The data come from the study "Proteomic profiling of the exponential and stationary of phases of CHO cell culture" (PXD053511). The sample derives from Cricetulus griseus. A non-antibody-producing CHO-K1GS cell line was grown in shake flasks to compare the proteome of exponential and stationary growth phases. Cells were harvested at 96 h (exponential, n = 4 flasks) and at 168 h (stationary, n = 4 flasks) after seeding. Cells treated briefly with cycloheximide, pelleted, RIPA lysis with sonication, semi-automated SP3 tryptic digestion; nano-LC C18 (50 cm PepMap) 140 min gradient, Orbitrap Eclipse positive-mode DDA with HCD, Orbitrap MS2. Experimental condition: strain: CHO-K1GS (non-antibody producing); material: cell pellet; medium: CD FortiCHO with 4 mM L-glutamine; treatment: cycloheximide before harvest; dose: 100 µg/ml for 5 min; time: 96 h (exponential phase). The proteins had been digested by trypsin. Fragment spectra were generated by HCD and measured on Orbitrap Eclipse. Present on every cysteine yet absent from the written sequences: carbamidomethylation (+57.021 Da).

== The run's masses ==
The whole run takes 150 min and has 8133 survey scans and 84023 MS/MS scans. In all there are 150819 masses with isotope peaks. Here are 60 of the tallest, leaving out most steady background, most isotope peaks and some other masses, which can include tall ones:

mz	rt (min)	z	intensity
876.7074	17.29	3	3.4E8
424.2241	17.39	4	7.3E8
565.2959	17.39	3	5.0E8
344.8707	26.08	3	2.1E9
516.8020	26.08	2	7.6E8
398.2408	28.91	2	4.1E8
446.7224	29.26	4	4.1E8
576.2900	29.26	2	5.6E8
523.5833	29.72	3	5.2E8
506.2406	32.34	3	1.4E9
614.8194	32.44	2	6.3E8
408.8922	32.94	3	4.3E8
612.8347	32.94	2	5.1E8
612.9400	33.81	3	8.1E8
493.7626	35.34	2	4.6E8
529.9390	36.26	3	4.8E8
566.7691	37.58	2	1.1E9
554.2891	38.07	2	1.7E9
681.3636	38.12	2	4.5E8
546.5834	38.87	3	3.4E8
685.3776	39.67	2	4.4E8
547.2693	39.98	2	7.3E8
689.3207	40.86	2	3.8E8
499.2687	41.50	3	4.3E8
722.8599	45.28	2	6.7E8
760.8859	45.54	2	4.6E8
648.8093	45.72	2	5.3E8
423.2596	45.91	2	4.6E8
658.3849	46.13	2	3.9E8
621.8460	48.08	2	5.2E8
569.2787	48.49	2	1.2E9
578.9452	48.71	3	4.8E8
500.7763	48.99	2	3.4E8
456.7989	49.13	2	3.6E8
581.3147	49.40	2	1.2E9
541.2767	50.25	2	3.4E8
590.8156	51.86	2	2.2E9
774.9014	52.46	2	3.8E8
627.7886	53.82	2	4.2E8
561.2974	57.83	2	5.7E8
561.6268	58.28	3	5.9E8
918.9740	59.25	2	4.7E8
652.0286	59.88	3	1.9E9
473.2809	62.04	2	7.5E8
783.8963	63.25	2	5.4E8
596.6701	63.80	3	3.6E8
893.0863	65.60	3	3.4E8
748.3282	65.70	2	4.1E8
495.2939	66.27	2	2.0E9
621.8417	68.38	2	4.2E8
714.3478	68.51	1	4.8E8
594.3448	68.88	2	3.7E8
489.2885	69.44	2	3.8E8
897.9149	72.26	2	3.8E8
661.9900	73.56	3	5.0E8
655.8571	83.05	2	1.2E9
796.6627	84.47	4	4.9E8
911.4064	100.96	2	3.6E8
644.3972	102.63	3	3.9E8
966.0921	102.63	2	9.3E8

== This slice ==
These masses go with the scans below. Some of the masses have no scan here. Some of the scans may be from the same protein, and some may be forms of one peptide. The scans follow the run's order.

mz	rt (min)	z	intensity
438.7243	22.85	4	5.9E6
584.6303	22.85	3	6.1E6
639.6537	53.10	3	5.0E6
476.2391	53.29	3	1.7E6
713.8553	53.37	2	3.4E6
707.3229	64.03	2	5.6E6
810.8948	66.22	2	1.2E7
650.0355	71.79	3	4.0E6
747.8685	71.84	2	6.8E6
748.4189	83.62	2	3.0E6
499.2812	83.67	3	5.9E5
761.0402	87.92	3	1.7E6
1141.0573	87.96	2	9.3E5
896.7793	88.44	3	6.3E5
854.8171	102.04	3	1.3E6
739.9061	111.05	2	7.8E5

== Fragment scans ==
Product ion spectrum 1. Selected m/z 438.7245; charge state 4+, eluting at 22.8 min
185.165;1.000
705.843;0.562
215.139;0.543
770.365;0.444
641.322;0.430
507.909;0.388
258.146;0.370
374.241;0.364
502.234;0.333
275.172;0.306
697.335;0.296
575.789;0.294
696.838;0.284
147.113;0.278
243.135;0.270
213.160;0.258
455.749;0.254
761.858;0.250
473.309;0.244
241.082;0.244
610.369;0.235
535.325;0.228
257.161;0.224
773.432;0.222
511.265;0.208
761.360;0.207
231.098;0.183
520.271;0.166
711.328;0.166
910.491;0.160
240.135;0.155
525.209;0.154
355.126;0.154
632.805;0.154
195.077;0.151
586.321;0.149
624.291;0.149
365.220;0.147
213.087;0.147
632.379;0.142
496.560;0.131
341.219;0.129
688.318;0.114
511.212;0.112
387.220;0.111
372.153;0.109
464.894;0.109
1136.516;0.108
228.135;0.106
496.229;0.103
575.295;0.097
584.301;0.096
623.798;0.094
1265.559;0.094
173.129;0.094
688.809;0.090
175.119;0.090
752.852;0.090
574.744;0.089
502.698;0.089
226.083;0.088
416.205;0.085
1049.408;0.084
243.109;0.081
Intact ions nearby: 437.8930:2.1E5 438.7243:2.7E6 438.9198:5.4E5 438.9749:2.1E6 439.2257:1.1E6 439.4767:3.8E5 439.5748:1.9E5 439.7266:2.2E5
Fragment ions:
- 185.165: a2
- 705.843: y11++
- 215.139: internal-LE-CO
- 770.365: y12++
- 641.322: y10++
- 258.146: y2-NH3
- 374.241: y3
- 275.172: y2
- 697.335: y11-NH3++
- 575.789: y9-NH3++
- 696.838: y11-H2O++
- 147.113: y1
- 243.135: internal-LE
- 213.160: b2
- 455.749: y7++
- 761.858: y12-NH3++
- 473.309: y4
- 610.369: y5
- 257.161: y2-H2O
- 773.432: y6
- 511.265: y8-H2O++
- 761.360: y12-H2O++
- 520.271: y8++
- 910.491: y7
- 632.805: y10-NH3++
- 387.220: y6++
- 372.153: internal-ENQ
- 228.135: internal-VQ
- 575.295: y9-H2O++
- 584.301: y9++
- 243.109: internal-NQ
Putative peptide: VLEENQEHYHVVQK (firm)
Further peaks fit a co-eluting peptide: SKQELPPPPPPK, charge 3, m/z 438.92; its peaks: y3 341.219, y5 535.325, b5 586.321, y6 632.379

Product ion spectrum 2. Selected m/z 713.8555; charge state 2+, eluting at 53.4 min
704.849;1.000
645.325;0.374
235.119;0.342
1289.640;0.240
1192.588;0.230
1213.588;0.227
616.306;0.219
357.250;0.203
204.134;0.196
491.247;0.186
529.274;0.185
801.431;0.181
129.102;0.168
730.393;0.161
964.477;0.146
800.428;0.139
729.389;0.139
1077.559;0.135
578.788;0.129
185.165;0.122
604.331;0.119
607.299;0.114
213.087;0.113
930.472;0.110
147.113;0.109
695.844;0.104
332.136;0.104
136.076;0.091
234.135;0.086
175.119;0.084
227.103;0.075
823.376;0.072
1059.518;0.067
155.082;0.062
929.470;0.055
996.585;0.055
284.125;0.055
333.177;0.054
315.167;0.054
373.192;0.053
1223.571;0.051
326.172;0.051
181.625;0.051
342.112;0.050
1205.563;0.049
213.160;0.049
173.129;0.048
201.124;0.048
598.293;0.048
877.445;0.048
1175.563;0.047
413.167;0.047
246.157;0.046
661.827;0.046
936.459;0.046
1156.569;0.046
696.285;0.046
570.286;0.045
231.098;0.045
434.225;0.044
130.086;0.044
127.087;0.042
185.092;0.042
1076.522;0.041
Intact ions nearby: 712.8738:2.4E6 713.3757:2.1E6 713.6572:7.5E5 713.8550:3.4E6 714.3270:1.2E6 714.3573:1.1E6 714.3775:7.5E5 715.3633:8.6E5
Fragment ions:
- 704.849: prec-H2O++
- 645.325: y12++
- 235.119: b2
- 1289.640: y12
- 1192.588: y11
- 204.134: y2
- 491.247: y5
- 129.102: y1-H2O
- 964.477: y9
- 1077.559: y10
- 604.331: y6
- 213.087: internal-PD
- 147.113: y1
- 332.136: b3-H2O
- 823.376: b7
- 333.177: y3
- 315.167: y3-H2O
- 1223.571: b11
- 326.172: internal-PDI
- 1205.563: b11-H2O
- 173.129: internal-IS-CO
- 201.124: internal-IS
- 877.445: y8
- 1175.563: y11-NH3
- 936.459: b8
- 231.098: internal-TE
- 434.225: y4
- 130.086: y1-NH3
- 185.092: internal-PD-CO
- 1076.522: b10-H2O
Putative peptide: HPDISCILGTEGK (firm)

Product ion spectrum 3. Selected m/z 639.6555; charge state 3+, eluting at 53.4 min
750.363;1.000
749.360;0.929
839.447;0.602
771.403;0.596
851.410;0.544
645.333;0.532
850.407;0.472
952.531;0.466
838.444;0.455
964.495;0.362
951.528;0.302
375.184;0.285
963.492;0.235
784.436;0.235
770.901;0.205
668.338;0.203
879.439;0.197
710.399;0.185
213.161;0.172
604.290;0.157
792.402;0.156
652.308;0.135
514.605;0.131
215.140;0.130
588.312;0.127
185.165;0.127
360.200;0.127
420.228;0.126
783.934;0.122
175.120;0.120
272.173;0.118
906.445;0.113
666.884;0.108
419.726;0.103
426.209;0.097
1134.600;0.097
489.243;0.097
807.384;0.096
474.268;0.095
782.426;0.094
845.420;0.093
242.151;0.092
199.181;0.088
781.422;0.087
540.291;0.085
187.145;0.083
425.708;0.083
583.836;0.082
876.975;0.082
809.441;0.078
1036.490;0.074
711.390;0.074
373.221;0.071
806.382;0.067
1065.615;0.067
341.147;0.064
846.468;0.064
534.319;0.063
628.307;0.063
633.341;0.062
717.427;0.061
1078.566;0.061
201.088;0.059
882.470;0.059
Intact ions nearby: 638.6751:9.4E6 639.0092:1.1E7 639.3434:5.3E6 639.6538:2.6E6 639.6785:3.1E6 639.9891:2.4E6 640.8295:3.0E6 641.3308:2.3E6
Fragment ions:
- 645.333: y6
- 213.161: b2
- 792.402: y7
- 588.312: y5
- 185.165: a2
- 175.120: y1
- 272.173: y2
- 906.445: y8
- 474.268: y4
- 373.221: y3
- 628.307: y6-NH3
- 882.470: b8
Putative peptide: VLIQANQDENFGNTTPR (good)
Further peaks fit a co-eluting peptide: AGAKPDQIGIITPYEGQR, charge 3, m/z 638.68; its peaks: y3 360.200, y4 489.243, y5 652.308, b7 668.338, y6 749.360, b8 781.422, b9 838.444, y7 850.407, b10 951.528, y8 963.492

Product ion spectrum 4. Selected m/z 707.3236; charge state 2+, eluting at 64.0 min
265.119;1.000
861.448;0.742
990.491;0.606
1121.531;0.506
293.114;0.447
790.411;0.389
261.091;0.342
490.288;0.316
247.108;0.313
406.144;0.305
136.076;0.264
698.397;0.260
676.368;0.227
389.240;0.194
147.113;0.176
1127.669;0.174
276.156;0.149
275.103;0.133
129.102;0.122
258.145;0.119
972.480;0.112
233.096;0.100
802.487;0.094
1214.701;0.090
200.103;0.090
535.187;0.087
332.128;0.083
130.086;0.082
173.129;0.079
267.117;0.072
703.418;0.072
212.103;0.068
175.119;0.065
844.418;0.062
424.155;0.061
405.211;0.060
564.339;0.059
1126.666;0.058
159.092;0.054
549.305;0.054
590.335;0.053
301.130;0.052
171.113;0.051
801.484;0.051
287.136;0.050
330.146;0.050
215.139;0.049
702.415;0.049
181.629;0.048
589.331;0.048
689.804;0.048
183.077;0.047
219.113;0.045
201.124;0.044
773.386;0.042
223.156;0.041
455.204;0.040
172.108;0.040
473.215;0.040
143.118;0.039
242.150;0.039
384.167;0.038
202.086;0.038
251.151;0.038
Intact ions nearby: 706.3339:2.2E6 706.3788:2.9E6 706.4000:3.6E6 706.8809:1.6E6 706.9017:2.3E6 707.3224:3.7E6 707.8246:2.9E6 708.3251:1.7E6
Fragment ions:
- 265.119: a2
- 861.448: y7
- 990.491: y8
- 1121.531: y9
- 293.114: b2
- 790.411: y6
- 261.091: internal-ME
- 490.288: y4
- 406.144: b3-H2O
- 136.076: immonium Y
- 676.368: y5
- 389.240: y3
- 147.113: y1
- 276.156: y2
- 275.103: b2-H2O
- 129.102: y1-H2O
- 258.145: y2-H2O
- 972.480: y8-H2O
- 233.096: internal-ME-CO
- 535.187: b4-H2O
- 332.128: internal-MEA
- 130.086: y1-NH3
- 844.418: y7-NH3
- 424.155: b3
- 159.092: immonium W
- 301.130: internal-NW
- 215.139: internal-TL
- 773.386: y6-NH3
- 473.215: internal-ANWT
Putative peptide: EYMEANWTLEK (firm)

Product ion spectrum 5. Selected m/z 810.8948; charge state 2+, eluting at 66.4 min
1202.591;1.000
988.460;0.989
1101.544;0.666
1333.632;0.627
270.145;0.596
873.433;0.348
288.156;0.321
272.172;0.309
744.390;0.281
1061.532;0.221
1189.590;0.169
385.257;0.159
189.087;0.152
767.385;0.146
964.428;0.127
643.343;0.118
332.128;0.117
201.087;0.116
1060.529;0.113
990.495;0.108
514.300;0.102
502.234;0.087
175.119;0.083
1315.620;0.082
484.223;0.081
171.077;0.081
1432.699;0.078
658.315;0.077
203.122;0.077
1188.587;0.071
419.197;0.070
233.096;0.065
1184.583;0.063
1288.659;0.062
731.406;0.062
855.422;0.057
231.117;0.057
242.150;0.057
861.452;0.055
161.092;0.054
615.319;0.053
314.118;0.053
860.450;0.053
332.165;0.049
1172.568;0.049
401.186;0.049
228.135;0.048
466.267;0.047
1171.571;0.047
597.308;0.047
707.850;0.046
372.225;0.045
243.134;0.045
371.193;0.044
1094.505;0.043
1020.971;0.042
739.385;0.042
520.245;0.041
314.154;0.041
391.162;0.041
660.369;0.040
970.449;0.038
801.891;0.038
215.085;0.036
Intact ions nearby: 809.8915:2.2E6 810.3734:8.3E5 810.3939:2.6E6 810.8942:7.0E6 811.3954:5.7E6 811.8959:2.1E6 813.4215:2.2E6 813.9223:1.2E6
Fragment ions:
- 1202.591: y10
- 988.460: y8
- 1101.544: y9
- 1333.632: y11
- 270.145: b3-H2O
- 873.433: y7
- 288.156: b3
- 272.172: y2
- 744.390: y6
- 385.257: y3
- 189.087: b2
- 643.343: y5
- 514.300: y4
- 502.234: b5-H2O
- 175.119: y1
- 1315.620: y11-H2O
- 171.077: b2-H2O
- 1432.699: y12
- 658.315: y11-H2O++
- 203.122: internal-VM-CO
- 419.197: b4
- 233.096: internal-MT
- 1184.583: y10-H2O
- 855.422: y7-H2O
- 231.117: internal-VM
- 161.092: a2
- 615.319: b6-H2O
- 332.165: internal-VMT
- 401.186: b4-H2O
- 707.850: y12-H2O++
- 243.134: internal-EL
- 520.245: b5
- 314.154: internal-VMT-H2O
- 970.449: y8-H2O
- 801.891: prec-H2O++
- 215.085: internal-MT-H2O
Putative peptide: TSVMTLDETEELPR (firm)
Further peaks fit a co-eluting peptide: EAMVQAEEAAAEITR, charge 2, m/z 809.89; its peaks: b2 201.087, b3 332.128, y6 660.369, y7 731.406, y8 860.450, y10 1060.529, y11 1188.587

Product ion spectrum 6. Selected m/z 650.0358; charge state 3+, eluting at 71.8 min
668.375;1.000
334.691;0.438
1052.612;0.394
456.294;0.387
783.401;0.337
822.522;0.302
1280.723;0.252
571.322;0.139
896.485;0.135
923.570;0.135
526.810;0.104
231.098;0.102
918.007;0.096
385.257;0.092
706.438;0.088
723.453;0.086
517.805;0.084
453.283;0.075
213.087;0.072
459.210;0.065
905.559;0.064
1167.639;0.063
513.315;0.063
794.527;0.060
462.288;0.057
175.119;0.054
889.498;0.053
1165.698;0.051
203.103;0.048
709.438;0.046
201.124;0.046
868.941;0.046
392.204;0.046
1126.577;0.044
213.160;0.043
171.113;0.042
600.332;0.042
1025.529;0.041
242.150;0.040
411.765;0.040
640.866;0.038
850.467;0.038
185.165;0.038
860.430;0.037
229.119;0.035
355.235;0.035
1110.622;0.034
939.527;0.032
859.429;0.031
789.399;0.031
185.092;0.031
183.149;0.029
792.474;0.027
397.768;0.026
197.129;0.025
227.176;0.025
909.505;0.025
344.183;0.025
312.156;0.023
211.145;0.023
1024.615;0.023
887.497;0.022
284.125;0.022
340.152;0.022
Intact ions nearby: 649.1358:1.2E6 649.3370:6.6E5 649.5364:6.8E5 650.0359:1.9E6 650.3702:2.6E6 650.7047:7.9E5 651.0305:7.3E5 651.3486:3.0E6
Fragment ions:
- 668.375: y6
- 334.691: y6++
- 1052.612: b10
- 456.294: y4
- 783.401: y7
- 822.522: b8
- 1280.723: b12
- 571.322: y5
- 896.485: y8
- 923.570: b9
- 526.810: b10++
- 231.098: internal-TE
- 918.007: y17++
- 385.257: y3
- 723.453: b7
- 517.805: b10-H2O++
- 453.283: b9-H2O++
- 213.087: internal-DP
- 459.210: internal-TELD
- 905.559: b9-H2O
- 513.315: b5
- 794.527: a8
- 462.288: b9++
- 175.119: y1
- 889.498: y16++
- 1165.698: b11
- 203.103: internal-TE-CO
- 201.124: internal-VT
- 392.204: y7++
- 1126.577: y10
- 213.160: internal-LV
- 171.113: b2
- 1025.529: y9
- 411.765: b8++
- 640.866: b12++
- 185.165: internal-LV-CO
- 229.119: internal-LD
- 185.092: internal-DP-CO
- 183.149: internal-PL-CO
- 344.183: internal-TEL
- 211.145: internal-PL
- 1024.615: a10
- 887.497: b17++
- 284.125: internal-PDA
Putative peptide: IGSVRPLVTELDPDAPIR (firm)

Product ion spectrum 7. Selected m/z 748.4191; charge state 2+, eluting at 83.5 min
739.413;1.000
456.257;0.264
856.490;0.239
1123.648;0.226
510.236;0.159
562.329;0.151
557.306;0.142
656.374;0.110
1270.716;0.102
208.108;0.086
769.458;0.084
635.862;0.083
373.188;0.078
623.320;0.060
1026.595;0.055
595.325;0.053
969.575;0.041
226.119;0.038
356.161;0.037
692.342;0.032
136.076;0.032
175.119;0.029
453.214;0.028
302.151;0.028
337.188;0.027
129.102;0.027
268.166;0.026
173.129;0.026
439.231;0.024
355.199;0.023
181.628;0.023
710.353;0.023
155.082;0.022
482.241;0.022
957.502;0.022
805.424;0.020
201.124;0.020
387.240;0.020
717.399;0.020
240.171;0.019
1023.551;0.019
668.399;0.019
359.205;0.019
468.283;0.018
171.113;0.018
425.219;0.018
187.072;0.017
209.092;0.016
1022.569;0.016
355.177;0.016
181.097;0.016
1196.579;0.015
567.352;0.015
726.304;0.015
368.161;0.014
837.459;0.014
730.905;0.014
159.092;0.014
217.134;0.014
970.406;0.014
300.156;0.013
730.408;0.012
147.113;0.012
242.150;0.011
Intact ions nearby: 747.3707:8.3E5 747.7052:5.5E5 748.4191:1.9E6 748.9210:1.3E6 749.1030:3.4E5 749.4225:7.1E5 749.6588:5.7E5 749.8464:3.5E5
Fragment ions:
- 739.413: prec-H2O++
- 456.257: y4
- 856.490: y8
- 1123.648: y11
- 510.236: b5-NH3
- 562.329: y11++
- 557.306: y5
- 656.374: y6
- 1270.716: y12
- 208.108: b2-H2O
- 769.458: y7
- 635.862: y12++
- 373.188: b3
- 623.320: b6-NH3
- 1026.595: y10
- 969.575: y9
- 226.119: b2
- 356.161: b3-NH3
- 175.119: y1
- 453.214: b4-NH3
- 302.151: internal-FPG
- 268.166: internal-PGL
- 173.129: internal-LS-CO
- 439.231: y4-NH3
- 355.199: internal-PGLS
- 710.353: b7-NH3
- 155.082: internal-PG
- 201.124: internal-LS
- 1023.551: b10-NH3
- 359.205: y3
- 468.283: internal-PGLSL
- 171.113: internal-GL
- 209.092: b2-NH3
- 1022.569: b10-H2O
- 355.177: b3-H2O
- 567.352: internal-PGLSLV
Putative peptide: QPFPGLSLVTPPSR (firm)

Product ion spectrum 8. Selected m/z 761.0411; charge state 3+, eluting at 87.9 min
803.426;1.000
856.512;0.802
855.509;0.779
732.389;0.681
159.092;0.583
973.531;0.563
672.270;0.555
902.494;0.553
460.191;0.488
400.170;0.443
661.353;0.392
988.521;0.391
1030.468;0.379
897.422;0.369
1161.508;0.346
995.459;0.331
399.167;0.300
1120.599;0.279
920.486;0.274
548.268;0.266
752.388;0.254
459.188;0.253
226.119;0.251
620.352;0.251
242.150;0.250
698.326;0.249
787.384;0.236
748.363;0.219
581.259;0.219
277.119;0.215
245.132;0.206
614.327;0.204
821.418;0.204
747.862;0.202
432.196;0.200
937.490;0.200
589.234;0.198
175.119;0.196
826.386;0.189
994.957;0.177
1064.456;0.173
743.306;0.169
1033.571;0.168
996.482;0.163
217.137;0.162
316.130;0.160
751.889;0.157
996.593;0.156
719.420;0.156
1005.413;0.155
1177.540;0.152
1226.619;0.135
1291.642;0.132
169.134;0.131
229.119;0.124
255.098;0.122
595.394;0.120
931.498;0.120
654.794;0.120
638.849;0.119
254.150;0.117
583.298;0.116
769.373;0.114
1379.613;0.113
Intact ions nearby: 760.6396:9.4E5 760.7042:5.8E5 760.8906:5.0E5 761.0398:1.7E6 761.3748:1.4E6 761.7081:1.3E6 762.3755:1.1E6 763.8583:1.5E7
Fragment ions:
- 803.426: y8
- 732.389: y7
- 973.531: y10
- 902.494: y9
- 661.353: y6
- 1030.468: b9
- 1161.508: b10
- 1120.599: y11
- 548.268: y5
- 242.150: b2
- 787.384: b7
- 748.363: y14++ isotope
- 747.862: y14++
- 769.373: b7-H2O
- 1379.613: b12
Putative peptide: IQSSLEEENMFAVAAINASEK (firm)

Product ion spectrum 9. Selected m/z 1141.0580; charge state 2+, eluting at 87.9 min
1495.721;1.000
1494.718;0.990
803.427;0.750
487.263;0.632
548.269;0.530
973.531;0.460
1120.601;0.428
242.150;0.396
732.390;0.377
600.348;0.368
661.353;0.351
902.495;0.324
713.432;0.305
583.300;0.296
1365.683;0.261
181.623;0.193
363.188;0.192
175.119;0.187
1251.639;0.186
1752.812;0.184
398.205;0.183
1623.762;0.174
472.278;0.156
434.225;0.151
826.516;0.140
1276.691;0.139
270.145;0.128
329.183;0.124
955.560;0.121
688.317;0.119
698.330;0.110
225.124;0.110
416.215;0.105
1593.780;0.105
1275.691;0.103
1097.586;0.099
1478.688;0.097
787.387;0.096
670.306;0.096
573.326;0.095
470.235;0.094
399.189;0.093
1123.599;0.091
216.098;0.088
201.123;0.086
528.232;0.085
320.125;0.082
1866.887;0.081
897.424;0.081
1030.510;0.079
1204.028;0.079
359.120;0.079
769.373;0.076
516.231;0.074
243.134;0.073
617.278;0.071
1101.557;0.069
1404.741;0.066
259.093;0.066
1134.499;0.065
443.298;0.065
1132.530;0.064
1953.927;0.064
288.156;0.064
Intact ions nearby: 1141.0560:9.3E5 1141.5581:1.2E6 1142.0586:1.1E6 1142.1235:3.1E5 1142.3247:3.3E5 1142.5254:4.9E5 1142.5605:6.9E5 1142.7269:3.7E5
The same neutral mass as scan 8, in a different charge state and at about the same time. Recurring here: that scan's b7, y5, y6, y7, y8, y9, y10 and y11.
Fragment ions:
- 1495.721: y14 isotope
- 1494.718: y14
- 803.427: y8
- 548.269: y5
- 973.531: y10
- 1120.601: y11
- 242.150: b2
- 732.390: y7
- 661.353: y6
- 902.495: y9
- 1365.683: y13
- 363.188: y3
- 1251.639: y12
- 1752.812: y16
- 398.205: b4-H2O
- 1623.762: y15
- 434.225: y4
- 270.145: internal-SSL-H2O
- 329.183: b3
- 225.124: b2-NH3
- 416.215: b4
- 1478.688: b13
- 787.387: b7
- 399.189: b4-NH3
- 216.098: internal-QS
- 201.123: internal-SL
- 769.373: b7-H2O
- 243.134: internal-LE
- 259.093: internal-EE
- 288.156: internal-SSL
Putative peptide: IQSSLEEENMFAVAAINASEK (firm)

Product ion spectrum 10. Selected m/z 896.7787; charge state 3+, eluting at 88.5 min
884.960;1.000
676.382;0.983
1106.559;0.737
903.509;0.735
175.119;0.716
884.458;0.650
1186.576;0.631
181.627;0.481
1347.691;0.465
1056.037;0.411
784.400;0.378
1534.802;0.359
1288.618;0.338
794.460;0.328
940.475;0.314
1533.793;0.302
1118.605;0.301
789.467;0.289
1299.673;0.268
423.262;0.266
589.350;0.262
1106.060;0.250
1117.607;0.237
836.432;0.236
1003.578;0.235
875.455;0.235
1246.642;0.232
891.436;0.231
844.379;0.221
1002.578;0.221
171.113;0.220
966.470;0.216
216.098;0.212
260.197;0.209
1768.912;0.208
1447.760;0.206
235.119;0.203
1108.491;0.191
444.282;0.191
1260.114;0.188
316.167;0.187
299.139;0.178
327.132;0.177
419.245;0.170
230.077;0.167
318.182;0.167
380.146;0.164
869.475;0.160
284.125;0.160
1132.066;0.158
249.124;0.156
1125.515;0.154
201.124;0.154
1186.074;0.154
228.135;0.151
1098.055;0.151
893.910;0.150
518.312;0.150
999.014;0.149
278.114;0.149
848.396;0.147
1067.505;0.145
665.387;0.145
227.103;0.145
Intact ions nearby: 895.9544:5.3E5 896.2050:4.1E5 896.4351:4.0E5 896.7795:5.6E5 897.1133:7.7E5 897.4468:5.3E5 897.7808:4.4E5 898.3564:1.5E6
Fragment ions:
- 884.960: y16++ isotope
- 676.382: y6
- 903.509: y8
- 175.119: y1
- 884.458: y16++
- 1347.691: y12
- 1534.802: y14 isotope
- 1533.793: y14
- 1118.605: y10 isotope
- 789.467: y7
- 589.350: y5
- 1106.060: y20++
- 1117.607: y10
- 1003.578: y9 isotope
- 875.455: y16-H2O++
- 1246.642: y11
- 1002.578: y9
- 171.113: b2
- 419.245: y3
- 318.182: b3
- 1186.074: y21++
- 518.312: y4
Putative peptide: LGFCTNVEPHSVTEDVNLSAVMLR (firm)

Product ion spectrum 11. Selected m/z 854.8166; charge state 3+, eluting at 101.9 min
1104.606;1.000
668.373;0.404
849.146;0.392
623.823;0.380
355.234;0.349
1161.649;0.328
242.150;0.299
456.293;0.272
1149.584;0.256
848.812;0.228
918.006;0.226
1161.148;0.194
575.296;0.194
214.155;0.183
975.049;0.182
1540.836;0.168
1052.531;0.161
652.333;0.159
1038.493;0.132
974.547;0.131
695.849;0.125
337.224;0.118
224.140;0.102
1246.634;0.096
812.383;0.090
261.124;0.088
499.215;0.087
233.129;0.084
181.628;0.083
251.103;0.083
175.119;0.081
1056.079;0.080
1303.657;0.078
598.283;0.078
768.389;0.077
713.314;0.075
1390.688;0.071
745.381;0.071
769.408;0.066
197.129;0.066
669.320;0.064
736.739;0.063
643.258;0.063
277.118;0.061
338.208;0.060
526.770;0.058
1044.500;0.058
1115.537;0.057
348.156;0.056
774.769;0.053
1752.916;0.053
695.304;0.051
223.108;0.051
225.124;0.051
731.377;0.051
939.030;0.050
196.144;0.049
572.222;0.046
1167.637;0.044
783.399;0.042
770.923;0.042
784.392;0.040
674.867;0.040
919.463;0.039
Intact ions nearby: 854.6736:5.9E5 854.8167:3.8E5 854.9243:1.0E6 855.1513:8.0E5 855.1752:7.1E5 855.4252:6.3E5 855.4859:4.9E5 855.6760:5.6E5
Relative to scan 6, the neutral mass is about 614.34 Da heavier. Recurring here: that scan's y1, y4, y6, y7 and y17++.
Fragment ions:
- 1104.606: y20++
- 668.373: y6
- 849.146: prec-NH3+++
- 355.234: b3
- 1161.649: y21++ isotope
- 242.150: b2
- 456.293: y4
- 848.812: prec-H2O+++
- 918.006: y17++
- 1161.148: y21++
- 214.155: a2
- 975.049: y18++ isotope
- 974.547: y18++
- 337.224: b3-H2O
- 224.140: b2-H2O
- 261.124: internal-PY
- 233.129: internal-PY-CO
- 175.119: y1
- 1056.079: y19++
- 736.739: y20+++
- 338.208: b3-NH3
- 225.124: b2-NH3
- 939.030: b17-H2O++
- 783.399: y7
Putative peptide: QLLPYIGSVRPLVTELDPDAPIR (good)
Further peaks fit a co-eluting peptide: SYIEGYVPSQADVAVFEAVSGPPPADLCHALR, charge 4, m/z 854.67; its peaks: b2 251.103, b6 713.314, b7 812.383, y9 1052.531, y10 1149.584, y11 1246.634, y12 1303.657, y13 1390.688

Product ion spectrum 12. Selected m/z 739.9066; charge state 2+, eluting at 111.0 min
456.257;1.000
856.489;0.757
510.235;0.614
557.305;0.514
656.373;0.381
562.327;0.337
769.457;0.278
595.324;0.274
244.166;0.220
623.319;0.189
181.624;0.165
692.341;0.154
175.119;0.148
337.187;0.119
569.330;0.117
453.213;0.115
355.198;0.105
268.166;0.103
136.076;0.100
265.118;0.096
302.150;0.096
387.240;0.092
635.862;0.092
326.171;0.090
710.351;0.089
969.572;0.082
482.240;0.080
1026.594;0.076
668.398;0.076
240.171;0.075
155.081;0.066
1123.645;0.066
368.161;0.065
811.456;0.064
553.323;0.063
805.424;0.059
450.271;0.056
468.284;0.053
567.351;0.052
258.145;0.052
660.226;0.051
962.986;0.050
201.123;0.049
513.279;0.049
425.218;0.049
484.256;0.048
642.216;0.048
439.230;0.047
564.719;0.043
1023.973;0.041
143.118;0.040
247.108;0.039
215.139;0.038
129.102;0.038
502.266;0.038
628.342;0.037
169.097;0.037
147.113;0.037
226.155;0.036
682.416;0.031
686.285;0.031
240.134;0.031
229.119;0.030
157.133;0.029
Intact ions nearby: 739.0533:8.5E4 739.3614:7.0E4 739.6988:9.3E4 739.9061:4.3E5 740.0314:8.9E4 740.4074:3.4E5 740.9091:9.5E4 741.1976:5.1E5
Against scan 7, this peptide measures about 17.02 Da lighter. Shared peaks include that scan's y6, y7, y8, y9, y10, y11, y11++ and y12++.
Fragment ions:
- 456.257: y4
- 856.489: y8
- 510.235: b5
- 557.305: y5
- 656.373: y6
- 562.327: y11++
- 769.457: y7
- 595.324: a6
- 623.319: b6
- 692.341: b7-H2O
- 175.119: y1
- 453.213: b4
- 355.198: internal-PGLS
- 268.166: internal-PGL
- 302.150: internal-FPG
- 635.862: y12++
- 710.351: b7
- 969.572: y9
- 482.240: a5
- 1026.594: y10
- 155.081: internal-PG
- 1123.645: y11
- 553.323: y11-H2O++
- 805.424: b8-H2O
- 468.284: internal-PGLSL
- 567.351: internal-PGLSLV
- 258.145: internal-GLS
- 201.123: internal-LS
- 425.218: a4
- 439.230: y4-NH3
- 240.134: internal-GLS-H2O
Putative peptide: [-17.0265]-QPFPGLSLVTPPSR (firm)

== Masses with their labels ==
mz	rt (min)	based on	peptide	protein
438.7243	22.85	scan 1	VLEENQEHYHVVQK	Nup107
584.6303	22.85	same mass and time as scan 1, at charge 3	VLEENQEHYHVVQK	Nup107
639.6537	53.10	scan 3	VLIQANQDENFGNTTPR	Nup107
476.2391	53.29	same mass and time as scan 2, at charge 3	HPDISCILGTEGK	Nup107
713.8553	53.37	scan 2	HPDISCILGTEGK	Nup107
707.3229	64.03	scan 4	EYMEANWTLEK	Nup107
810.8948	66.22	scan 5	TSVMTLDETEELPR	Nup107
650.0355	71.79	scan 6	IGSVRPLVTELDPDAPIR	Nup107
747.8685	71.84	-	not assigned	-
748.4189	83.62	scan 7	QPFPGLSLVTPPSR	Nup107
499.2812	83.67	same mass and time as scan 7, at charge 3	QPFPGLSLVTPPSR	Nup107
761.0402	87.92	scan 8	IQSSLEEENMFAVAAINASEK	Nup107
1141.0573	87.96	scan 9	IQSSLEEENMFAVAAINASEK	Nup107
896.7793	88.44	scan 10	LGFCTNVEPHSVTEDVNLSAVMLR	Nup107
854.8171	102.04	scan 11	QLLPYIGSVRPLVTELDPDAPIR	Nup107
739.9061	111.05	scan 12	[-17.0265]-QPFPGLSLVTPPSR	Nup107

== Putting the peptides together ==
- Scans 1, 2, 3, 4, 5, 6, 7, 8, 9, 10, 11 and 12: 10 peptides of Nuclear pore complex protein (Nup107, G3GY25). These scans cover residues 32-48, 61-74, 79-91, 125-148, 236-256, 314-336, 473-497 and 510-523 of its 931 residues.